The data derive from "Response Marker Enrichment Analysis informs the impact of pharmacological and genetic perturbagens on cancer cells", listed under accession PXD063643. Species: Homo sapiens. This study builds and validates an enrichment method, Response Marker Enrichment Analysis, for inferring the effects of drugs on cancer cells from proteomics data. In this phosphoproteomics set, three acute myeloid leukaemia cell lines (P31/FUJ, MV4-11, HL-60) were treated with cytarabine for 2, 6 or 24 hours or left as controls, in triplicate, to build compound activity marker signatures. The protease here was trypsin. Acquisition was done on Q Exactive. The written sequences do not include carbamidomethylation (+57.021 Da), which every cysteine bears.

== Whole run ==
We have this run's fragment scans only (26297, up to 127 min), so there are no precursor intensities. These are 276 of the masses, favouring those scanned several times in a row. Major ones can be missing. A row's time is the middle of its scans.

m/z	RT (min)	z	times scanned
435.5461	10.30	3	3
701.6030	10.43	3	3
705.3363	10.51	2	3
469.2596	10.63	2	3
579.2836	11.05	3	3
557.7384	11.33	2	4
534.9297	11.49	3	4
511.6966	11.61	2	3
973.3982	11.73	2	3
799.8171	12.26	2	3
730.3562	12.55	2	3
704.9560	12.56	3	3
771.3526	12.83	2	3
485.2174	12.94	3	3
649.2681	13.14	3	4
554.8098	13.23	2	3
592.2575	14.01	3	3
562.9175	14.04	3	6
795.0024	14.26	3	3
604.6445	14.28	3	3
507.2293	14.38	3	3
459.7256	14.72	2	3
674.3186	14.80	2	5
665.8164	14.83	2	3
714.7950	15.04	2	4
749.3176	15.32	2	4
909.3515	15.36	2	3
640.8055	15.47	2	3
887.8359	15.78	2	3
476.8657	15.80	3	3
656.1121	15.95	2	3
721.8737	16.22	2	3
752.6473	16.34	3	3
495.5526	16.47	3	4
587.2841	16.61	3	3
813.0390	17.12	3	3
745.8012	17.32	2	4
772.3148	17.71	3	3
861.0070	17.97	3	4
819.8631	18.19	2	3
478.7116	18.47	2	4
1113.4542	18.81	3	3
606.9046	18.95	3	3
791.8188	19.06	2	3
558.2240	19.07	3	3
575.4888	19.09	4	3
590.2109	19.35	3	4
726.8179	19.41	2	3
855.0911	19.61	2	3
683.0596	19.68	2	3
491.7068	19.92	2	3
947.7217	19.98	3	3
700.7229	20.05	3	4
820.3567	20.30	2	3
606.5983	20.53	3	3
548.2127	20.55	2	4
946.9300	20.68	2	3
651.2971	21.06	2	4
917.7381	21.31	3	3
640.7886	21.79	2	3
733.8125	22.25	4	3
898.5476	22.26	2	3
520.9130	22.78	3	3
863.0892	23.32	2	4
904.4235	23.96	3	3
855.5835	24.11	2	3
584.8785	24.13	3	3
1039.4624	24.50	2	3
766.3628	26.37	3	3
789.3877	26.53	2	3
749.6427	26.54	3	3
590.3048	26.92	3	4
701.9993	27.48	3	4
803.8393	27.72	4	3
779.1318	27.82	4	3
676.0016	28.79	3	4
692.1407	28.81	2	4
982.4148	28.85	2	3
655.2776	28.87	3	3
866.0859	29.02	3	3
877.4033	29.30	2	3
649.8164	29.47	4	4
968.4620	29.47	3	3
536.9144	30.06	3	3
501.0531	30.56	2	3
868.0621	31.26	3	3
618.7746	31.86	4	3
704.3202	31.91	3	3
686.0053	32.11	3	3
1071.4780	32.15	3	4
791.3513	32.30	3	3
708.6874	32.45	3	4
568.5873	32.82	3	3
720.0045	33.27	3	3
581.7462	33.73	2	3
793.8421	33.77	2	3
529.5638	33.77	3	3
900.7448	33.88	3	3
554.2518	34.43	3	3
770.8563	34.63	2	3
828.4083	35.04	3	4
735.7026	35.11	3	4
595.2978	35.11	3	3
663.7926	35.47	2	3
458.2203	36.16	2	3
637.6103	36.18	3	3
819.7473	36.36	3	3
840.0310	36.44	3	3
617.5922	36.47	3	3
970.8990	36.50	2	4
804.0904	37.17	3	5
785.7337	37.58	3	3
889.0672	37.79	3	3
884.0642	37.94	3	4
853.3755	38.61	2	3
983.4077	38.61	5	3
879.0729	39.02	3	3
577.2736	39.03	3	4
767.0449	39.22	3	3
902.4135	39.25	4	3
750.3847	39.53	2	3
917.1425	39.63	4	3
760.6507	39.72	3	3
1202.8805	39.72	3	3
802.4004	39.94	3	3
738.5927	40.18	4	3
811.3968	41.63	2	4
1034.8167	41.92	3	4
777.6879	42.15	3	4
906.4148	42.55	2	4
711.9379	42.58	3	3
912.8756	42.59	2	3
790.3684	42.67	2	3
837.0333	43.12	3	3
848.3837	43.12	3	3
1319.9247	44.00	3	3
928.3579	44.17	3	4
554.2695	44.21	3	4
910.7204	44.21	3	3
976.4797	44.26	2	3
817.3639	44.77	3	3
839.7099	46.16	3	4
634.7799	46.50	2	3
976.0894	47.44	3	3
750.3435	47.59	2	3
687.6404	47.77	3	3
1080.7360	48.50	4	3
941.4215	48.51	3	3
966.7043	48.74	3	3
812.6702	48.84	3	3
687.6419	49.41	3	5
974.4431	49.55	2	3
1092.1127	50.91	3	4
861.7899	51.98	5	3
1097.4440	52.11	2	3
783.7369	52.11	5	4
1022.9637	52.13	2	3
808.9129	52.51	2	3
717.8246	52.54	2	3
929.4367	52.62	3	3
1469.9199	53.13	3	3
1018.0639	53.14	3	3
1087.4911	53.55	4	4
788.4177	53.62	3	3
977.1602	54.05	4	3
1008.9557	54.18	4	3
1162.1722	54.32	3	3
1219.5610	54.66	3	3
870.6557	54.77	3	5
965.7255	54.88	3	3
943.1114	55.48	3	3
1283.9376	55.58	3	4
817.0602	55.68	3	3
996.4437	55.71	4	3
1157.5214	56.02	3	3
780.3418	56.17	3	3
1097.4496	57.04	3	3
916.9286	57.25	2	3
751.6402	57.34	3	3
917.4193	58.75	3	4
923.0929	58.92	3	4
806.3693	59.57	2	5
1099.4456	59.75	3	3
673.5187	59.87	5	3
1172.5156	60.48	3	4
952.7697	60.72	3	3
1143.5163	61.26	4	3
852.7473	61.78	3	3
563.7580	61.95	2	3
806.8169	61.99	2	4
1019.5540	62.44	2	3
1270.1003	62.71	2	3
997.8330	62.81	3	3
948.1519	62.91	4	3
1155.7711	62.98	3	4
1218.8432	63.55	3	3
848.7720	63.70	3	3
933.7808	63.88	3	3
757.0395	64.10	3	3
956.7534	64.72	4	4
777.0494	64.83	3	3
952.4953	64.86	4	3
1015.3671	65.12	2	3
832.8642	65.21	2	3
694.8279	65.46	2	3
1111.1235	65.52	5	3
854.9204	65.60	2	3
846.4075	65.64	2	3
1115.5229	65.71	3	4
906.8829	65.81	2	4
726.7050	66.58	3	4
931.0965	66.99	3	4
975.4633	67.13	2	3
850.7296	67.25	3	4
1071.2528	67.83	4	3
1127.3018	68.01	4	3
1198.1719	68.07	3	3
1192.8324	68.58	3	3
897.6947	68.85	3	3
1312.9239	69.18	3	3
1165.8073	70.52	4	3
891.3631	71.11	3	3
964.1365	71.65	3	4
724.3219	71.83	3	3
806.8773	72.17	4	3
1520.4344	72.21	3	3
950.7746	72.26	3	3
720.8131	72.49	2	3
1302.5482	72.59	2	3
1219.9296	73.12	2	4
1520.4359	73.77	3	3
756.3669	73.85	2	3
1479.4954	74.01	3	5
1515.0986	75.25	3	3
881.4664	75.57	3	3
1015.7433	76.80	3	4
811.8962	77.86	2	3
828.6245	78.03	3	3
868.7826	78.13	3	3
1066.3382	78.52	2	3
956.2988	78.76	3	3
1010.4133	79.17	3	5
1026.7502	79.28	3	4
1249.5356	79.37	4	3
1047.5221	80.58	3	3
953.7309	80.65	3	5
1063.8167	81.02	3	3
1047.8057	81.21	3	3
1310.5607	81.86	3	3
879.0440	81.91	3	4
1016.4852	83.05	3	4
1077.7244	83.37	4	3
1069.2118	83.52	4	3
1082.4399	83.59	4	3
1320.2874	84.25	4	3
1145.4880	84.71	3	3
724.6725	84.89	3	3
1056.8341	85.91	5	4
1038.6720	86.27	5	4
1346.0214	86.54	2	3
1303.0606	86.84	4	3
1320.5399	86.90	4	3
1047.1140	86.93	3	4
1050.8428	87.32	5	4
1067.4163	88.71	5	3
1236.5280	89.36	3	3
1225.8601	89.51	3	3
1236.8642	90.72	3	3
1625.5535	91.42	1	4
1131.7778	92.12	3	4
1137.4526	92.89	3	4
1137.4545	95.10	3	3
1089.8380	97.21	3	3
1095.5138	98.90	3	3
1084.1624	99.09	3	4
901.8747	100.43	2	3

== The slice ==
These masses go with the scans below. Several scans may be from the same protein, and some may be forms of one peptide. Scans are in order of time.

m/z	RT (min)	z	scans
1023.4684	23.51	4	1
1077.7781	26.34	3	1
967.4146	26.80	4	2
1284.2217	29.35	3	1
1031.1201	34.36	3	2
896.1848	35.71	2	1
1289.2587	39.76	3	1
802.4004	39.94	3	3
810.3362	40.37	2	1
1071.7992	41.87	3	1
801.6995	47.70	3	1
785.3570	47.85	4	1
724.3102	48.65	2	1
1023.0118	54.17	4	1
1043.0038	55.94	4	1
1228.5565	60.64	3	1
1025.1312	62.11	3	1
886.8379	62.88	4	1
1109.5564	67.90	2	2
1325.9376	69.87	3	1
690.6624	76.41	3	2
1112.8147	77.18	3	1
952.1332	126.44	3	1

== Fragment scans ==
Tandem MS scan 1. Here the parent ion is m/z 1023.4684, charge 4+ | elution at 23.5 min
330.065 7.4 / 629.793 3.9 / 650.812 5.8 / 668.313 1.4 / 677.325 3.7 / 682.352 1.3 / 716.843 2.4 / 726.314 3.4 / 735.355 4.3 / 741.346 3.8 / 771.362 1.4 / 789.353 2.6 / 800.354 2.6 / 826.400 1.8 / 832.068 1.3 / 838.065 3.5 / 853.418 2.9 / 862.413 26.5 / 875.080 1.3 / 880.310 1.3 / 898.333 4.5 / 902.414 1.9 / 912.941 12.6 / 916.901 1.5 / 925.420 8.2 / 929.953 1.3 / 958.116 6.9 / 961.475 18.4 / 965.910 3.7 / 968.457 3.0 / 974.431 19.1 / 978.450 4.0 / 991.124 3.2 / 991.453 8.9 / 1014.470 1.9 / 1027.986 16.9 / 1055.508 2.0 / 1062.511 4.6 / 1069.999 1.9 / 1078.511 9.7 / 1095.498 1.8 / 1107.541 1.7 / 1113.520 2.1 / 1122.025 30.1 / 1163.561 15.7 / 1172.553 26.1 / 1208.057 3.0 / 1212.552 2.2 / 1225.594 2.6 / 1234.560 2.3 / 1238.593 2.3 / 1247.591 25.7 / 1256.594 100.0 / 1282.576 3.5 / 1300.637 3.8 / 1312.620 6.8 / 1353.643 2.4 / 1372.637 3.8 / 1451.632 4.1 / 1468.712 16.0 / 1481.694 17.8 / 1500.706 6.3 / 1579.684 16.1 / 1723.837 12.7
Leading candidate: TQS(+79.97)EESRPQSLQQPATSTTETPASPAHTTPQTQSTSGR
Confidence: unlikely, 35%
Alternative assignments: T(+79.97)QSEESRPQSLQQPATSTTETPASPAHTTPQTQSTSGR [unlikely, 30%]; TQSEES(+79.97)RPQSLQQPATSTTETPASPAHTTPQTQSTSGR [unlikely, 20%]; TQSEESRPQS(+79.97)LQQPATSTTETPASPAHTTPQTQSTSGR [unlikely, 5%]
The site of the modification is ambiguous.
From: Cyclic AMP-dependent transcription factor ATF-2 (ATF2, P15336)
Labelled peaks under the best match: y(12)^2 = 650.812; b(12)-H3PO4^2 = 677.325; int PQSLQQ = 682.352; b(12)^2 = 726.314; b(13)-H3PO4^2 = 741.346; b(7)-H3PO4 = 800.354; y(25)^3 = 838.065; y(17)-H2O^2 = 853.418; y(17)^2 = 862.413; b(7)-H2O = 880.310; b(7) = 898.333; y(18)^2 = 912.941; y(9) = 961.475; y(19)-H2O^2 = 968.457; y(20)^2 = 1027.986; y(10) = 1062.511; y(21)-NH3^2 = 1069.999; y(21)^2 = 1078.511; y(22)-NH3^2 = 1113.520; y(22)^2 = 1122.025; y(11) = 1163.561; y(23)^2 = 1172.553; y(24)^2 = 1208.057; b(11)-H3PO4 = 1225.594; y(25)-H2O^2 = 1247.591; y(25)^2 = 1256.594; y(12) = 1300.637; b(12)-H3PO4 = 1353.643; b(12) = 1451.632; y(14) = 1468.712; b(13)-H3PO4 = 1481.694; b(13) = 1579.684; y(17) = 1723.837

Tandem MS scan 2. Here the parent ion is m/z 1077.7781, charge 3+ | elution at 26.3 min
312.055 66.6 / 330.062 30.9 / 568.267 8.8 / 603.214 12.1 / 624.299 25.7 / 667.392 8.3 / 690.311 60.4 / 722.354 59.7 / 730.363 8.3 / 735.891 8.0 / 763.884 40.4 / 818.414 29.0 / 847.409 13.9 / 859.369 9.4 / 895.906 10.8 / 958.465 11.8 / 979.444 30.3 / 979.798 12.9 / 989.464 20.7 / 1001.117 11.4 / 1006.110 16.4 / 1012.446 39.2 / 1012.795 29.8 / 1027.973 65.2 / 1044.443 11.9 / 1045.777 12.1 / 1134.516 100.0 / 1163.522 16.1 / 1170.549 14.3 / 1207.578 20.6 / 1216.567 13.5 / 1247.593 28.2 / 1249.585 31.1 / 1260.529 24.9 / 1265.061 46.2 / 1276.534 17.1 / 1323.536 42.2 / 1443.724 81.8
Leading candidate: SHM(+15.99)SGSPGPGGSNTAPS(+79.97)T(+79.97)PVIGGSDKPGMEEK with an M+2 precursor
Confidence: unlikely, 35%
Alternative assignments: SHM(+15.99)SGSPGPGGS(+79.97)NTAPST(+79.97)PVIGGSDKPGMEEK with an M+2 precursor [unlikely, 25%]; SHM(+15.99)SGSPGPGGSNT(+79.97)APST(+79.97)PVIGGSDKPGMEEK with an M+2 precursor [unlikely, 20%]
The site of the modification is ambiguous.
From: Extended synaptotagmin-2 (ESYT2, A0FGR8), if the peptide is right
Labelled peaks under the best match: b(6) = 603.214; y(12)^2 = 624.299; y(6) = 690.311; y(14)^2 = 722.354; y(15)-H3PO4^2 = 763.884; y(7) = 818.414; y(17)-H3PO4^2 = 895.906; p-H3PO4^3 = 1044.443; y(11) = 1134.516; y(25)-H3PO4^2 = 1216.567; y(12) = 1247.593; y(26)-H3PO4^2 = 1265.061; b(15)-H2O = 1323.536; y(14) = 1443.724

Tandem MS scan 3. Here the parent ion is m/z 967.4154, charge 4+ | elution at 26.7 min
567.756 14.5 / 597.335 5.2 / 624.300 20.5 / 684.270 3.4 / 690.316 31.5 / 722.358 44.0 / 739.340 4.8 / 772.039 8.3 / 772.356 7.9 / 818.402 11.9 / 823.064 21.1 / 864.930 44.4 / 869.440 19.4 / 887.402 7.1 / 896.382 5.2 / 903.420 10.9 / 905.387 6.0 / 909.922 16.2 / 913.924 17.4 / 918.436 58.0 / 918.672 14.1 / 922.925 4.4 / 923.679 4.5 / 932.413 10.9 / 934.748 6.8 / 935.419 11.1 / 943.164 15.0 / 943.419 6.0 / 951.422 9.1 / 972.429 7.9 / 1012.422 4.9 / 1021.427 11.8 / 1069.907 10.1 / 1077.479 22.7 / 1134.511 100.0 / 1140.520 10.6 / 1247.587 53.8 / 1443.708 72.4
Leading candidate: no peptide assigned

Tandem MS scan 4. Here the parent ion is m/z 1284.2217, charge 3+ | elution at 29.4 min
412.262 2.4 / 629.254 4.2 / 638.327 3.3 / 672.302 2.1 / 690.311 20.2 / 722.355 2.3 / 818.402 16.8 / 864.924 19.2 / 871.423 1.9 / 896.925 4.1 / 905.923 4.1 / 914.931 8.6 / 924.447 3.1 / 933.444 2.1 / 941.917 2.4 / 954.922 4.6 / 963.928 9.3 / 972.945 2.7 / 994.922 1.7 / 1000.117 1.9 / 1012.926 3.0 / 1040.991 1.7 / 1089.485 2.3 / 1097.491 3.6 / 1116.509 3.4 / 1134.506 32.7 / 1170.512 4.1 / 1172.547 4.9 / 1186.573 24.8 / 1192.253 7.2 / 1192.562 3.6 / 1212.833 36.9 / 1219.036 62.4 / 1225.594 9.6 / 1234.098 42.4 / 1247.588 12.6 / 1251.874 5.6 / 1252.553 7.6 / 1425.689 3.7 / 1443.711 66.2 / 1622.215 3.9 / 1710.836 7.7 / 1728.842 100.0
Leading candidate: KTS(+79.97)IKS(+79.97)HMSGS(+79.97)PGPGGSNTAPSTPVIGGSDKPGMEEK
Confidence: unlikely, 20%
Alternative assignments: KTS(+79.97)IKSHMS(+79.97)GS(+79.97)PGPGGSNTAPSTPVIGGSDKPGMEEK [unlikely, 15%]; KT(+79.97)SIKS(+79.97)HMSGS(+79.97)PGPGGSNTAPSTPVIGGSDKPGMEEK [unlikely, 15%]; KT(+79.97)SIKSHMS(+79.97)GS(+79.97)PGPGGSNTAPSTPVIGGSDKPGMEEK [unlikely, 15%]
The site of the modification is ambiguous.
From: Extended synaptotagmin-2 (ESYT2, A0FGR8), if the peptide is right
Labelled peaks under the best match: b(5) = 638.327; y(6)-H2O = 672.302; y(6) = 690.311; y(14)^2 = 722.355; y(7) = 818.402; y(17)^2 = 864.924; y(11) = 1134.506; y(26)^2 = 1234.098; y(12) = 1247.588; y(14)-H2O = 1425.689; y(14) = 1443.711; y(33)-H3PO4^2 = 1622.215; y(17)-H2O = 1710.836; y(17) = 1728.842

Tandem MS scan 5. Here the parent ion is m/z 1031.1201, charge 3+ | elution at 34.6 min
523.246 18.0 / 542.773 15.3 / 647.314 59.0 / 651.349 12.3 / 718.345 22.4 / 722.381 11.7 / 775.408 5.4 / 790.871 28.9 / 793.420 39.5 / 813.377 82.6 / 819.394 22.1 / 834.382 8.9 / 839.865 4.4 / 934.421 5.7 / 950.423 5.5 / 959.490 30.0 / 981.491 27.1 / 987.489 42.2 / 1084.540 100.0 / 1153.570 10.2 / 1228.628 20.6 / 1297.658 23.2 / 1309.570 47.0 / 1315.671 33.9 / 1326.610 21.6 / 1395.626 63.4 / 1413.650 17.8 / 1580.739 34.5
Leading candidate: AAKPGPAEAPS(+79.97)PTASPSGDAS(+79.97)PPATAPYDPR
Confidence: probable, 85%
From: Zinc finger CCCH domain-containing protein 4 (ZC3H4, Q9UPT8)
Labelled peaks: y(10)^2 = 542.773; y(5) = 647.314; y(6) = 718.345; b(8) = 722.381; b(9)-H2O = 775.408; y(16)-H3PO4^2 = 790.871; b(9) = 793.420; y(7) = 819.394; y(17)-H3PO4^2 = 834.382; y(16)^2 = 839.865; b(11)-H3PO4 = 959.490; y(9) = 987.489; y(10) = 1084.540; y(11)-H3PO4 = 1153.570; b(14)-H3PO4 = 1228.628; b(14)-NH3 = 1309.570; b(15)-H3PO4 = 1315.671; b(14) = 1326.610; b(15)-H2O = 1395.626; b(15) = 1413.650; y(16)-H3PO4 = 1580.739

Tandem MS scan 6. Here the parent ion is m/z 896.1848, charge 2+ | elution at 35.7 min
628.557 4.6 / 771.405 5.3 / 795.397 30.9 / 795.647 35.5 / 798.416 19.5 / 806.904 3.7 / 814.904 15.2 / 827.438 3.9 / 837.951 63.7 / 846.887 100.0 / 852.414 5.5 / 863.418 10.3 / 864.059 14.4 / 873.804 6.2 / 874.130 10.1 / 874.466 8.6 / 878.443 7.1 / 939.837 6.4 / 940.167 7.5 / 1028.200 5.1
Leading candidate: no confident match

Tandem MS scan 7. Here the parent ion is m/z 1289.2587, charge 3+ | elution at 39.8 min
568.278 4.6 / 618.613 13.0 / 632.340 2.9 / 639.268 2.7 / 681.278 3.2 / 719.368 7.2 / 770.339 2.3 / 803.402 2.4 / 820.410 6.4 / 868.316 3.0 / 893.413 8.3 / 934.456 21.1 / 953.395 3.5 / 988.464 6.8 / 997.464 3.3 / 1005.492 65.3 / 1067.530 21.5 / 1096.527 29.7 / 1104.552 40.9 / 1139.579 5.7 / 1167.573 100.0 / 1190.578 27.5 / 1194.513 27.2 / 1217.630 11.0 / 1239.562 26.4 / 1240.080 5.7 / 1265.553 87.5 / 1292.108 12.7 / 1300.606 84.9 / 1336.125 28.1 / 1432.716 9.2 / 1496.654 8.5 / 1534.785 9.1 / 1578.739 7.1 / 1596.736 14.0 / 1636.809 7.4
Leading candidate: STRPGS(+79.97)SDINVAPGEQGPDQEETNTLVANTSNSNGLK with an M+1 precursor
Confidence: possible, 40%
Alternative assignments: ST(+79.97)RPGSSDINVAPGEQGPDQEETNTLVANTSNSNGLK with an M+1 precursor [unlikely, 20%]; STRPGSS(+79.97)DINVAPGEQGPDQEETNTLVANTSNSNGLK with an M+1 precursor [unlikely, 15%]; S(+79.97)TRPGSSDINVAPGEQGPDQEETNTLVANTSNSNGLK with an M+1 precursor [unlikely, 10%]
The site of the modification is ambiguous.
From: Proton-coupled zinc antiporter SLC30A1 (SLC30A1, Q9Y6M5)
Labelled peaks under the best match: b(6)-H3PO4 = 568.278; y(6) = 632.340; y(7) = 719.368; b(8)-H3PO4 = 770.339; y(8) = 820.410; b(8) = 868.316; y(9) = 934.456; y(10)-NH3 = 988.464; b(10)-H3PO4 = 997.464; y(10) = 1005.492; b(11)-H3PO4 = 1096.527; y(11) = 1104.552; b(12)-H3PO4 = 1167.573; b(11) = 1194.513; y(12) = 1217.630; b(12) = 1265.553; y(25)-NH3^2 = 1292.108; y(25)^2 = 1300.606; y(26)^2 = 1336.125; y(14) = 1432.716; b(16)-H3PO4 = 1578.739

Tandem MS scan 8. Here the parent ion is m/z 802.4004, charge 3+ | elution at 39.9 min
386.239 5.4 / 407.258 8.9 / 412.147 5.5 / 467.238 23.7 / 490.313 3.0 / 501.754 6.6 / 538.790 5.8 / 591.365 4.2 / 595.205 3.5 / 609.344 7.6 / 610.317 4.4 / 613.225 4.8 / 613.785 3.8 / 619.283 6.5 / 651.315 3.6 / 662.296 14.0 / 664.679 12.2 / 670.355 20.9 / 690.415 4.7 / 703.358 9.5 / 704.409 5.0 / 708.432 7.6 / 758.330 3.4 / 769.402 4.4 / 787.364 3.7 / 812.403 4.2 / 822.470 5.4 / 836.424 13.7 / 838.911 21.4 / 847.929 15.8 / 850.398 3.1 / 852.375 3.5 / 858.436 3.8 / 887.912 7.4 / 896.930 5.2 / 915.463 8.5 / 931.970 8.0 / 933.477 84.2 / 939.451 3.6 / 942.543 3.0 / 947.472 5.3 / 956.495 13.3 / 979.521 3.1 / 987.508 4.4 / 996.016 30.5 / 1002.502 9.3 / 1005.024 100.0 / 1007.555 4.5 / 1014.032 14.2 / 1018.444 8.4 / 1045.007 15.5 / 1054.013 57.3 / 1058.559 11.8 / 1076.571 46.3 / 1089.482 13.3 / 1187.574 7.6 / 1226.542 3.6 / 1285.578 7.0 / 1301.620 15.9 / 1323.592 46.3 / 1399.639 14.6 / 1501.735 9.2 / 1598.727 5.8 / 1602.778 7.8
Leading candidate: NALPPVLTTVNGQS(+79.97)PPEHSAPAK
Confidence: confident, 99%
From: La-related protein 1 (LARP1, Q6PKG0)
Labelled peaks: y(4) = 386.239; y(9)^2 = 467.238; y(10)-H3PO4^2 = 501.754; int PPEHSA = 619.283; y(13)-H3PO4^2 = 651.315; y(8) = 836.424; y(17)-H3PO4^2 = 858.436; y(9)-H2O = 915.463; y(9) = 933.477; y(19)-H3PO4^2 = 956.495; y(10)-H3PO4 = 1002.502; y(20)-H3PO4^2 = 1005.024; y(20)-H2O^2 = 1045.007; y(20)^2 = 1054.013; y(12)-H3PO4 = 1187.574; y(13)-H3PO4 = 1301.620; y(15)-H3PO4 = 1501.735; y(16)-H3PO4 = 1602.778

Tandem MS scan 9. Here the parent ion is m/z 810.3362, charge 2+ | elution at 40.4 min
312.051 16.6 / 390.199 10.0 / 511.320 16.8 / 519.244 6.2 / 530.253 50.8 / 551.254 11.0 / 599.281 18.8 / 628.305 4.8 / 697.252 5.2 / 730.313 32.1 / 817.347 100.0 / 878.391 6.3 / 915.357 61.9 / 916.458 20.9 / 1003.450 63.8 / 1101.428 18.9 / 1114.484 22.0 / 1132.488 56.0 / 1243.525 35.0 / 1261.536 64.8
Leading candidate: FLEESVSMS(+79.97)PEER
Confidence: confident, 99%
From: Ubiquitin carboxyl-terminal hydrolase isozyme L3 (UCHL3, P15374)
Labelled peaks: b(3) = 390.199; b(4) = 519.244; y(4) = 530.253; y(5)-H3PO4 = 599.281; y(5) = 697.252; y(6)-H3PO4 = 730.313; y(7)-H3PO4 = 817.347; y(9)-H3PO4 = 1003.450; y(9) = 1101.428; y(10)-H3PO4 = 1132.488; y(11)-H3PO4 = 1261.536

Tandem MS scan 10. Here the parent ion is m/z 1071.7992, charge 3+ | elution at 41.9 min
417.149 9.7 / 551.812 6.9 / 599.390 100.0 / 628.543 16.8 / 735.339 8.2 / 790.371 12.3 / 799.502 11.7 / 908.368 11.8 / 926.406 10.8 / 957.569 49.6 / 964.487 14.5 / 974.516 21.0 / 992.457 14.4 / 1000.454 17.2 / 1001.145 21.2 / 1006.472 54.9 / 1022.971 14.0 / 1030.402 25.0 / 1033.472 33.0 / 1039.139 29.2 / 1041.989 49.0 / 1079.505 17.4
Leading candidate: KPVNYSQFDHS(+79.97)DS(+79.97)DDDFVSATVPLNKK
Confidence: possible, 45%
From: RAD51-associated protein 1 (RAD51AP1, Q96B01), if the peptide is right
Labelled peaks: y(5) = 599.390; y(7) = 799.502; y(9) = 957.569; b(8) = 964.487; p-H3PO4^3 = 1039.139; b(9) = 1079.505

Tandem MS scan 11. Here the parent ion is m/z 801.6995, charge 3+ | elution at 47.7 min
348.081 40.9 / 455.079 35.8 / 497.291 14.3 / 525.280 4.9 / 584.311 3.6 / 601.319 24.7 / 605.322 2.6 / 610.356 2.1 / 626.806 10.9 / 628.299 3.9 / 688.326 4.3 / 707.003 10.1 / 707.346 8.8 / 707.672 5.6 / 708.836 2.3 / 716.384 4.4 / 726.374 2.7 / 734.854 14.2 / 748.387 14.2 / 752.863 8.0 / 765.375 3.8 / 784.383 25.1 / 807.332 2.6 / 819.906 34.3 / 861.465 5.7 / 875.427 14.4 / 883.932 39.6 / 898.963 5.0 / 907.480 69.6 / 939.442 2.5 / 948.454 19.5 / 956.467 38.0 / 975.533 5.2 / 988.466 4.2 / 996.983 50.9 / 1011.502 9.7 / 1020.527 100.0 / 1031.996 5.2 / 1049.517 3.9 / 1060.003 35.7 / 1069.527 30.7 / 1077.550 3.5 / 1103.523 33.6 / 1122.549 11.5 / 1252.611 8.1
Leading candidate: VSGS(+79.97)PEQAVEENLSSYSLDRR
Confidence: probable, 90%
From: Transforming acidic coiled-coil-containing protein 3 (TACC3, Q9Y6A5)
Labelled peaks: y(12)^2 = 734.854; y(13)^2 = 784.383; y(14)^2 = 819.906; y(15)-NH3^2 = 875.427; y(15)^2 = 883.932; y(16)-H2O^2 = 939.442; y(16)^2 = 948.454; y(17)-NH3^2 = 988.466; y(17)^2 = 996.983; y(19)-H3PO4^2 = 1060.003; y(20)-H3PO4^2 = 1103.523

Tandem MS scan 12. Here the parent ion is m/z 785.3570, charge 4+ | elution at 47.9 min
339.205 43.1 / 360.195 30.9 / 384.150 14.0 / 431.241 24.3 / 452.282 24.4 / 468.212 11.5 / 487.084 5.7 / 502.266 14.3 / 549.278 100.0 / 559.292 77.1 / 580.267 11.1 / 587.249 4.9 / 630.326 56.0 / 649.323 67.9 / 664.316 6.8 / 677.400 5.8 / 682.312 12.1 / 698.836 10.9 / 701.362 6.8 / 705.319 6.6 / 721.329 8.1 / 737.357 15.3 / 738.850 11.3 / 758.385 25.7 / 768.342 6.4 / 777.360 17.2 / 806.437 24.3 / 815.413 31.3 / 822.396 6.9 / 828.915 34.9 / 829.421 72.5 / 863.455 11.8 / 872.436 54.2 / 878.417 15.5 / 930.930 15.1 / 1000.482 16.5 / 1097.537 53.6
Leading candidate: PLQLPGAEGPAIS(+79.97)DGEEGGGEPGAGGGAAGAAGAGR
Confidence: probable, 90%
From: La-related protein 1 (LARP1, Q6PKG0)
Labelled peaks: b(3) = 339.205; y(4) = 360.195; y(5) = 431.241; b(4) = 452.282; y(6) = 502.266; y(15)^2 = 549.278; y(7) = 559.292; y(8) = 630.326; b(7) = 677.400; y(9) = 701.362; y(10) = 758.385; b(8) = 806.437; y(11) = 815.413; b(9) = 863.455; y(12) = 872.436; y(14) = 1000.482; y(15) = 1097.537

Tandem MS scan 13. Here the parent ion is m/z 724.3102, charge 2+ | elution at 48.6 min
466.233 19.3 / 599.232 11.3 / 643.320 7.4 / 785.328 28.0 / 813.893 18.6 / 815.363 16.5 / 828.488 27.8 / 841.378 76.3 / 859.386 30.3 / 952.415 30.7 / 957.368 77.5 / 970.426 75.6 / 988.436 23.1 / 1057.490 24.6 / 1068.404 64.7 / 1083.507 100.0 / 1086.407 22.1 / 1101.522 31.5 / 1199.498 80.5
Leading candidate: TFLEGDWTS(+79.97)PSK
Confidence: possible, 60%
Alternative assignments: TFLEGDWTSPS(+79.97)K [unlikely, 20%]; TFLEGDWT(+79.97)SPSK [unlikely, 5%]
The site of the modification is ambiguous.
From: Putative RNA-binding protein 15B (RBM15B, Q8NDT2)
Labelled peaks under the best match: y(5) = 599.232; y(6) = 785.328; y(8)-H3PO4 = 859.386; y(8) = 957.368; y(9)-H3PO4 = 988.436; y(9)-H2O = 1068.404; y(9) = 1086.407; y(10)-H3PO4 = 1101.522; y(10) = 1199.498

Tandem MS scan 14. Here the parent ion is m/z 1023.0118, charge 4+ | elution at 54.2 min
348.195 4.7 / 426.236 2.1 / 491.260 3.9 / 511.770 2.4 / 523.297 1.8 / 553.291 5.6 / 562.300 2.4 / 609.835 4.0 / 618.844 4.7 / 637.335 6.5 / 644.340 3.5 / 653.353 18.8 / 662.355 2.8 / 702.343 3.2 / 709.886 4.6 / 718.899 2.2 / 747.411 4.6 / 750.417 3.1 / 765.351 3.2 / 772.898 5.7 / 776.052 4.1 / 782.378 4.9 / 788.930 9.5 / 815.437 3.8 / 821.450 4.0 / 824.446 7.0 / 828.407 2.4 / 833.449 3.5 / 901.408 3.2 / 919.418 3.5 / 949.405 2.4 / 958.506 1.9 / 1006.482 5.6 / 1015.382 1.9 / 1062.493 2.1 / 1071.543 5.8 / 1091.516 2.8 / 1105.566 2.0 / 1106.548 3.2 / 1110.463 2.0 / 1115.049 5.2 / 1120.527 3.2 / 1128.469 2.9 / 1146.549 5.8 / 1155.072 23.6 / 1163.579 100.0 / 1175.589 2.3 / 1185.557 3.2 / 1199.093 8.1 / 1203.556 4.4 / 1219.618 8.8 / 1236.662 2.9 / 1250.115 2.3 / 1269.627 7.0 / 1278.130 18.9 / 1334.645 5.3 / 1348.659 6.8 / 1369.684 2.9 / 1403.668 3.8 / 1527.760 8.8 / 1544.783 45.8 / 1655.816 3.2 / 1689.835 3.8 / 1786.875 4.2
Leading candidate: SPPVQPHT(+79.97)PVTISLGTAPSLQNNQPVEFNHAINYVNK
Confidence: likely, 70%
Alternative assignments: S(+79.97)PPVQPHTPVTISLGTAPSLQNNQPVEFNHAINYVNK [unlikely, 30%]
The site of the modification is ambiguous.
From: Paired amphipathic helix protein Sin3a (SIN3A, Q96ST3)
Labelled peaks under the best match: int PSLQ = 426.236; b(5)-H2O = 491.260; b(10)-H3PO4^2 = 511.770; y(4) = 523.297; b(11)-H3PO4^2 = 562.300; b(12)-H3PO4^2 = 618.844; y(5) = 637.335; b(13)-H3PO4^2 = 662.355; b(13)-H2O^2 = 702.343; b(14)-H3PO4^2 = 718.899; b(15)-H3PO4^2 = 747.411; y(6) = 750.417; y(13)^2 = 772.898; y(20)^3 = 776.052; y(7) = 821.450; y(14)-NH3^2 = 828.407; b(17)-H3PO4^2 = 833.449; y(8) = 958.506; y(17)-NH3^2 = 1006.482; y(18)^2 = 1071.543; y(19)-NH3^2 = 1106.548; y(19)^2 = 1115.049; b(10) = 1120.527; y(20)-NH3^2 = 1155.072; y(20)^2 = 1163.579; y(21)^2 = 1199.093; b(11)-H2O = 1203.556; y(10) = 1219.618; b(12)-H3PO4 = 1236.662; y(23)-NH3^2 = 1269.627; y(23)^2 = 1278.130; b(12) = 1334.645; y(11) = 1348.659; y(25)-NH3^2 = 1369.684; b(13)-H2O = 1403.668; y(13)-NH3 = 1527.760; y(13) = 1544.783; y(14)-NH3 = 1655.816; y(15) = 1786.875

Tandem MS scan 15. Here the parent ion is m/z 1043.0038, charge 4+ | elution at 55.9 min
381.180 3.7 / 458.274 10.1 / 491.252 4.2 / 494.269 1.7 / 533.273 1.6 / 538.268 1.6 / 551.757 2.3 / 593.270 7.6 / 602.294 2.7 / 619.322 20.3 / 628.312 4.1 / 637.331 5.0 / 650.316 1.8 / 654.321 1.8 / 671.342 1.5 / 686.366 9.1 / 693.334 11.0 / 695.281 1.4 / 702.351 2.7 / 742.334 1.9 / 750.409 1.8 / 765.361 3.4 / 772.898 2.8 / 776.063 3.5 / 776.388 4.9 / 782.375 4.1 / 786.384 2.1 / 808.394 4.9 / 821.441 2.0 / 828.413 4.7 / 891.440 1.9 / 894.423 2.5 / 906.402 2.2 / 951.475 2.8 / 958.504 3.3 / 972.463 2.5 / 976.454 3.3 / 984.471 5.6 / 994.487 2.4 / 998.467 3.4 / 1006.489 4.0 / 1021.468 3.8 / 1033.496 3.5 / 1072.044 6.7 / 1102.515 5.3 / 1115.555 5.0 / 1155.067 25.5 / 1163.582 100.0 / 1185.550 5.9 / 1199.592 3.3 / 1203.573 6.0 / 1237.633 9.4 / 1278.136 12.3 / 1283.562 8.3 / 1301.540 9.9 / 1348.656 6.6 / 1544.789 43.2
Leading candidate: S(+79.97)PPVQPHT(+79.97)PVTISLGTAPSLQNNQPVEFNHAINYVNK
Confidence: probable, 90%
From: Paired amphipathic helix protein Sin3a (SIN3A, Q96ST3)
Labelled peaks: b(5)-H3PO4 = 491.252; b(10)-H3PO4^2 = 551.757; y(5) = 637.331; int PSLQNN = 654.321; b(13)-H3PO4^2 = 702.351; b(13)-H2O^2 = 742.334; y(6) = 750.409; y(13)^2 = 772.898; y(20)^3 = 776.063; y(7) = 821.441; y(14)-NH3^2 = 828.413; b(8)-H3PO4 = 906.402; y(8) = 958.504; y(17)-NH3^2 = 1006.489; b(10)-H3PO4 = 1102.515; y(20)-NH3^2 = 1155.067; y(20)^2 = 1163.582; b(11)-H3PO4 = 1203.573; y(23)^2 = 1278.136; b(11) = 1301.540; y(11) = 1348.656; y(13) = 1544.789

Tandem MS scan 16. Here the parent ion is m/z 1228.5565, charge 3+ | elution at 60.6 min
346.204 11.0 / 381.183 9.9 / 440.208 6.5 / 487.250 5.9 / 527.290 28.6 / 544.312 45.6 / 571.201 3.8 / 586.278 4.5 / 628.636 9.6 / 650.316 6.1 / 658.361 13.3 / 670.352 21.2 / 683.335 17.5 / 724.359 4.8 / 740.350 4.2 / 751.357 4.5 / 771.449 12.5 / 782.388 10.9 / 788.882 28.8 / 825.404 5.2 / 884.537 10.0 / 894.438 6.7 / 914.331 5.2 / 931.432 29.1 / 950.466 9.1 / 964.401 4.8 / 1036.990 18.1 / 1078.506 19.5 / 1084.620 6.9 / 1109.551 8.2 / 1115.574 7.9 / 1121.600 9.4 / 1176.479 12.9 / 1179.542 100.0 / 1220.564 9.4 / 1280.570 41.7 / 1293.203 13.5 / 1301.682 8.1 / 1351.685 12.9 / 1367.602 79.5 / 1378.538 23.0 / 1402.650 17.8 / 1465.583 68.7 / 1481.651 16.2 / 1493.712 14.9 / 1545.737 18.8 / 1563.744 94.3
Leading candidate: no reliable match

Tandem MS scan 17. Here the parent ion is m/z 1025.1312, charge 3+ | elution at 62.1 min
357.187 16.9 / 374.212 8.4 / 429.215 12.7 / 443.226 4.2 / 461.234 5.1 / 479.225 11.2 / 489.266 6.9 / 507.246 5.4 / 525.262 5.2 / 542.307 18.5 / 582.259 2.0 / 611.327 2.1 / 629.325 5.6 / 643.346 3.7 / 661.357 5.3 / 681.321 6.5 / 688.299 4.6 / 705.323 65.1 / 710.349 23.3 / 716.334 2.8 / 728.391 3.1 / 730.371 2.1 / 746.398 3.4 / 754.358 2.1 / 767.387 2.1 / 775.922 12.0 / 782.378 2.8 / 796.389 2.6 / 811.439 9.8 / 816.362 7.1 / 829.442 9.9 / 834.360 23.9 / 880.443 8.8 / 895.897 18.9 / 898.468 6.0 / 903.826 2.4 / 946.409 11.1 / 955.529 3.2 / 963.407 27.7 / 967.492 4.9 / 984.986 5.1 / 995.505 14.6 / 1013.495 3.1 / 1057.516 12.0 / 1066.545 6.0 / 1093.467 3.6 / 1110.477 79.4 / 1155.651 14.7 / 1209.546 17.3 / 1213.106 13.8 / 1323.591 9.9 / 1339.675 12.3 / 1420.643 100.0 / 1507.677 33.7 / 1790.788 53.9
Leading candidate: STS(+79.97)VPAPYISVTPDASPNVFEEPESNMK
Confidence: possible, 40%
Alternative assignments: S(+79.97)TSVPAPYISVTPDASPNVFEEPESNMK [unlikely, 25%]; ST(+79.97)SVPAPYISVTPDASPNVFEEPESNMK [unlikely, 10%]; STSVPAPYIS(+79.97)VTPDASPNVFEEPESNMK [unlikely, 5%]
The site of the modification is ambiguous.
From: E3 ubiquitin-protein ligase MYCBP2 (MYCBP2, O75592)
Labelled peaks under the best match: int PAPY = 429.215; y(4) = 479.225; b(6)-H3PO4 = 525.262; int PAPYIS = 629.325; int PYISVT = 661.357; y(6)-NH3 = 688.299; y(6) = 705.323; y(7)-H2O = 816.362; y(7) = 834.360; y(16)^2 = 895.897; b(9)-H3PO4 = 898.468; y(17)^2 = 946.409; y(8) = 963.407; y(9) = 1110.477; y(10) = 1209.546; y(11) = 1323.591; y(12) = 1420.643; y(13) = 1507.677; y(16) = 1790.788

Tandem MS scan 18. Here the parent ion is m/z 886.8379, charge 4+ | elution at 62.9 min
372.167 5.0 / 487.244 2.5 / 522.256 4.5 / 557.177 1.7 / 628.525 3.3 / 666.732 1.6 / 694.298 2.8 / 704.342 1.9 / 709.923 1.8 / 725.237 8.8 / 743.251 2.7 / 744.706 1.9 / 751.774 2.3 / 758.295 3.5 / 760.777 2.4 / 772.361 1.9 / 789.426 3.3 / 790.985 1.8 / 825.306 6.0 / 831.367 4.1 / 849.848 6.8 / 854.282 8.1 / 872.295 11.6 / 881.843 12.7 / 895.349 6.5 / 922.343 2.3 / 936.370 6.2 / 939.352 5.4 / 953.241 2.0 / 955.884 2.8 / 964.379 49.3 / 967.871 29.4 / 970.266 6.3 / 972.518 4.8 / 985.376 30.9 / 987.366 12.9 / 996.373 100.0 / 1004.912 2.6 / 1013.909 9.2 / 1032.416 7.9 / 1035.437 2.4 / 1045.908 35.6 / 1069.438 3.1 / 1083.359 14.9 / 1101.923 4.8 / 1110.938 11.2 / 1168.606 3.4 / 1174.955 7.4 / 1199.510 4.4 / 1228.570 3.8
Leading candidate: EDNS(+79.97)EGEEILEEVGGDLEEEDDHHM(+15.99)EFCR
Confidence: confident, 99%
From: Chromodomain-helicase-DNA-binding protein 4 (CHD4, Q14839)
Labelled peaks: b(5)-H3PO4 = 557.177; y(5)-CH4SO = 694.298; b(7)-H3PO4 = 743.251; y(11)-H2O^2 = 751.774; y(5) = 758.295; y(11)^2 = 760.777; y(12)^2 = 825.306; y(13)-CH4SO^2 = 849.848; b(8)-H3PO4 = 872.295; y(13)^2 = 881.843; y(6) = 895.349; y(14)^2 = 939.352; b(8)-NH3 = 953.241; y(16)-CH4SO^2 = 964.379; y(15)^2 = 967.871; b(8) = 970.266; b(9)-H3PO4 = 985.376; y(16)-H2O^2 = 987.366; y(16)^2 = 996.373; y(17)-CH4SO^2 = 1013.909; y(7) = 1032.416; y(17)^2 = 1045.908; b(9) = 1083.359; y(18)-NH3^2 = 1101.923; y(19)^2 = 1174.955

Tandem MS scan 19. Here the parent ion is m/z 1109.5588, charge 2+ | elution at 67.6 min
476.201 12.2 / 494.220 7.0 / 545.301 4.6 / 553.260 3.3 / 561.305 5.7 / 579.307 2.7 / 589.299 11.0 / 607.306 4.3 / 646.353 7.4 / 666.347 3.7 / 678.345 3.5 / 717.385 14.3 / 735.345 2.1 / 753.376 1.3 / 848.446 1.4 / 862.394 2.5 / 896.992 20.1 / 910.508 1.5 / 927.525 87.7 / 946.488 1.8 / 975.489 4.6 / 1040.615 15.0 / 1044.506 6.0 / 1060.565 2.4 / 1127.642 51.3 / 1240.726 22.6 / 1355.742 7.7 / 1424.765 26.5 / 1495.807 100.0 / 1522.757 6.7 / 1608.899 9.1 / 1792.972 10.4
Leading candidate: EPTPSIAS(+79.97)DISLPIATQELR
Confidence: confident, 99%
From: Extended synaptotagmin-2 (ESYT2, A0FGR8)
Labelled peaks: b(5)-H2O = 494.220; y(4) = 545.301; b(6)-H2O = 607.306; y(5) = 646.353; b(7)-H2O = 678.345; y(6) = 717.385; y(13)-NH3^2 = 753.376; y(17)-H3PO4^2 = 896.992; y(8)-NH3 = 910.508; y(8) = 927.525; y(9) = 1040.615; p-H3PO4^2 = 1060.565; y(10) = 1127.642; y(11) = 1240.726; y(12) = 1355.742; y(13)-H3PO4 = 1424.765; y(14)-H3PO4 = 1495.807; y(13) = 1522.757; y(15)-H3PO4 = 1608.899; y(17)-H3PO4 = 1792.972

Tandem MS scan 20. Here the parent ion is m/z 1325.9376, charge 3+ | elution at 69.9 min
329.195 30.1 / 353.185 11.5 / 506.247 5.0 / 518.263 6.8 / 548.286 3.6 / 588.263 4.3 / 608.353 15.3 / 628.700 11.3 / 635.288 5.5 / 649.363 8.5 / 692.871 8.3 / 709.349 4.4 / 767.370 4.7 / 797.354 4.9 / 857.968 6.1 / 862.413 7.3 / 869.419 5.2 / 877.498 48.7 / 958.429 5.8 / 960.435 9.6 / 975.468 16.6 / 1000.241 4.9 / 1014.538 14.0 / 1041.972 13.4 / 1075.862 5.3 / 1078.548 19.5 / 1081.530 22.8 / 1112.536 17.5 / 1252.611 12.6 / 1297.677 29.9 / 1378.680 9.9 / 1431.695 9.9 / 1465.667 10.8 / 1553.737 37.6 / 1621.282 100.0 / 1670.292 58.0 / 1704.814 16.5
Leading candidate: LNLS(+79.97)PSQYINEEN(+0.98)LPVYPDEINSSDSINIETEEK with an M+1 precursor
Confidence: unlikely, 15%
Alternative assignments: LN(+0.98)LS(+79.97)PSQYINEENLPVYPDEINSSDSINIETEEK with an M+1 precursor [unlikely, 10%]; LNLSPSQY(+79.97)INEENLPVYPDEINSSDSINIETEEK with an M+2 precursor [unlikely, 10%]; LNLS(+79.97)PSQYIN(+0.98)EENLPVYPDEINSSDSINIETEEK with an M+1 precursor [unlikely, 10%]
From: Outer kinetochore KNL1 complex subunit KNL1 (KNL1, Q8NG31), if the peptide is right
Labelled peaks under the best match: y(4) = 506.247; y(5) = 635.288; y(7) = 862.413; y(17)^2 = 960.435; y(18)^2 = 1041.972; y(13) = 1465.667

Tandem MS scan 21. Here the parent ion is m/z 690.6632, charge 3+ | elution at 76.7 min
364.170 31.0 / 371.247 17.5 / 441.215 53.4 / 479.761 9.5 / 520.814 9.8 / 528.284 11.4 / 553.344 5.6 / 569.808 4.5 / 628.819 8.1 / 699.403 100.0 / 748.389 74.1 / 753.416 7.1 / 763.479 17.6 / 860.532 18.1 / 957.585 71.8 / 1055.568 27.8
Leading candidate: SFELPPYT(+79.97)PPPILS(+79.97)PVR
Confidence: probable, 85%
Alternative assignments: SFELPPY(+79.97)TPPPILS(+79.97)PVR [unlikely, 5%]
The site of the modification is ambiguous.
From: Mitotic deacetylase-associated SANT domain protein (MIDEAS, Q6PJG2)
Labelled peaks under the best match: y(3) = 371.247; y(8)^2 = 479.761; y(9)^2 = 528.284; y(5)-H3PO4 = 553.344; y(10)-H3PO4^2 = 569.808; y(13)-H3PO4^2 = 748.389; y(7)-H3PO4 = 763.479; y(8)-H3PO4 = 860.532; y(9)-H3PO4 = 957.585; y(9) = 1055.568

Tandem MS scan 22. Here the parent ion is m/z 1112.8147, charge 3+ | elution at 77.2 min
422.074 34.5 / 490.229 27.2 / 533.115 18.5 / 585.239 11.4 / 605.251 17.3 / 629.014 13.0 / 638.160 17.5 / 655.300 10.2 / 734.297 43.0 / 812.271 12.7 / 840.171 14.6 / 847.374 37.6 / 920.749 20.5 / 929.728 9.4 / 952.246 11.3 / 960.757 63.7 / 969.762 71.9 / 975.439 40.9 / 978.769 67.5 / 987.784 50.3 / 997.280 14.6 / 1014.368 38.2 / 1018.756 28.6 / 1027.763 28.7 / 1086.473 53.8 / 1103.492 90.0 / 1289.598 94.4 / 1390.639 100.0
Leading candidate: ESSNNEQDNSLLEQY(+79.97)LTSVQQLEDADER with an M+2 precursor
Confidence: unlikely, 30%
Alternative assignments: ESS(+79.97)NNEQDNSLLEQYLTSVQQLEDADER with an M+2 precursor [unlikely, 20%]; ES(+79.97)SNNEQDNSLLEQYLTSVQQLEDADER with an M+2 precursor [unlikely, 20%]; ESSNNEQDNS(+79.97)LLEQYLTSVQQLEDADER with an M+2 precursor [unlikely, 10%]
The site of the modification is ambiguous.
From: Centrosomal protein of 97 kDa (CEP97, Q8IW35)
Labelled peaks under the best match: y(4) = 490.229; y(5) = 605.251; y(6) = 734.297; y(7) = 847.374; y(8) = 975.439; y(9)-NH3 = 1086.473; y(9) = 1103.492; y(11) = 1289.598; y(12) = 1390.639

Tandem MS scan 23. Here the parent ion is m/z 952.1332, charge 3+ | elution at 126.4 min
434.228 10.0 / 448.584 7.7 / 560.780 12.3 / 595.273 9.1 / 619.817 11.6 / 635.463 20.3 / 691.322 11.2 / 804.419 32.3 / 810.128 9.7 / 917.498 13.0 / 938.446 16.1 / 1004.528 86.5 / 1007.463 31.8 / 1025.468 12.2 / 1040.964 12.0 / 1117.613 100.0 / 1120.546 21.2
Leading candidate: (-17.03)-QTVVS(+79.97)DTELSIVESSVISLLQEAESK
Confidence: possible, 45%
Alternative assignments: (-17.03)-QT(+79.97)VVSDTELSIVESSVISLLQEAESK [unlikely, 15%]; (-17.03)-QTVVSDT(+79.97)ELSIVESSVISLLQEAESK [unlikely, 10%]; (-17.03)-QTVVSDTELSIVES(+79.97)SVISLLQEAESK [unlikely, 5%]
The site of the modification is ambiguous.
From: WD repeat-containing protein 11 (WDR11, Q9BZH6), if the peptide is right
Labelled peaks under the best match: y(4) = 434.228; b(6)-H3PO4 = 595.273; y(6) = 691.322; y(7) = 804.419; y(8) = 917.498; b(9)-H3PO4 = 938.446; y(9) = 1004.528; b(10)-H3PO4 = 1025.468; y(10) = 1117.613

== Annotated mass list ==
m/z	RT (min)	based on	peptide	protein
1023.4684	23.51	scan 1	TQS(+79.97)EESRPQSLQQPATSTTETPASPAHTTPQTQSTSGR (site uncertain)	ATF2
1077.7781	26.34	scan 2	SHM(+15.99)SGSPGPGGSNTAPS(+79.97)T(+79.97)PVIGGSDKPGMEEK with an M+2 precursor (only a guess)	ESYT2, if the peptide is right
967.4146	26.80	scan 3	not assigned	-
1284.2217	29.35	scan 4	KTS(+79.97)IKS(+79.97)HMSGS(+79.97)PGPGGSNTAPSTPVIGGSDKPGMEEK (only a guess)	ESYT2, if the peptide is right
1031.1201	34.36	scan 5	AAKPGPAEAPS(+79.97)PTASPSGDAS(+79.97)PPATAPYDPR	ZC3H4
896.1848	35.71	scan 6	not assigned	-
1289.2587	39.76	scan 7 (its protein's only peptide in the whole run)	STRPGS(+79.97)SDINVAPGEQGPDQEETNTLVANTSNSNGLK with an M+1 precursor (site uncertain)	SLC30A1 (rests on one peptide)
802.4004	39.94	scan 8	NALPPVLTTVNGQS(+79.97)PPEHSAPAK	LARP1
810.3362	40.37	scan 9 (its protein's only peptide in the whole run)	FLEESVSMS(+79.97)PEER	UCHL3 (rests on one peptide)
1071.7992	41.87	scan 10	KPVNYSQFDHS(+79.97)DS(+79.97)DDDFVSATVPLNKK (only a guess)	RAD51AP1, if the peptide is right
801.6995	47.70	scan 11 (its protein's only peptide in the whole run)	VSGS(+79.97)PEQAVEENLSSYSLDRR	TACC3 (rests on one peptide)
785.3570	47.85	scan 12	PLQLPGAEGPAIS(+79.97)DGEEGGGEPGAGGGAAGAAGAGR	LARP1
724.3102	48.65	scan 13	TFLEGDWTS(+79.97)PSK (site uncertain)	RBM15B
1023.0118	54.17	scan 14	SPPVQPHT(+79.97)PVTISLGTAPSLQNNQPVEFNHAINYVNK (site uncertain)	SIN3A
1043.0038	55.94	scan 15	S(+79.97)PPVQPHT(+79.97)PVTISLGTAPSLQNNQPVEFNHAINYVNK	SIN3A
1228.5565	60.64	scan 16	not assigned	-
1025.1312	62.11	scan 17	STS(+79.97)VPAPYISVTPDASPNVFEEPESNMK (site uncertain)	MYCBP2
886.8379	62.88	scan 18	EDNS(+79.97)EGEEILEEVGGDLEEEDDHHM(+15.99)EFCR	CHD4
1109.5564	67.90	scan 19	EPTPSIAS(+79.97)DISLPIATQELR	ESYT2
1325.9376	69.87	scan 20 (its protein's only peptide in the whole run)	LNLS(+79.97)PSQYINEEN(+0.98)LPVYPDEINSSDSINIETEEK with an M+1 precursor (only a guess)	KNL1, if the peptide is right (rests on one peptide)
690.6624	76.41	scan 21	SFELPPYT(+79.97)PPPILS(+79.97)PVR (site uncertain)	MIDEAS
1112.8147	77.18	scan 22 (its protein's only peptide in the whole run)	ESSNNEQDNSLLEQY(+79.97)LTSVQQLEDADER with an M+2 precursor (site uncertain)	CEP97 (rests on one peptide)
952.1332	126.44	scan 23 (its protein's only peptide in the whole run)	(-17.03)-QTVVS(+79.97)DTELSIVESSVISLLQEAESK (only a guess)	WDR11, if the peptide is right (rests on one peptide)

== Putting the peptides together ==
- Scans 8 and 12: 2 peptides of La-related protein 1 (LARP1, Q6PKG0). These scans cover residues 78-113 and 130-152 of its 1096 residues.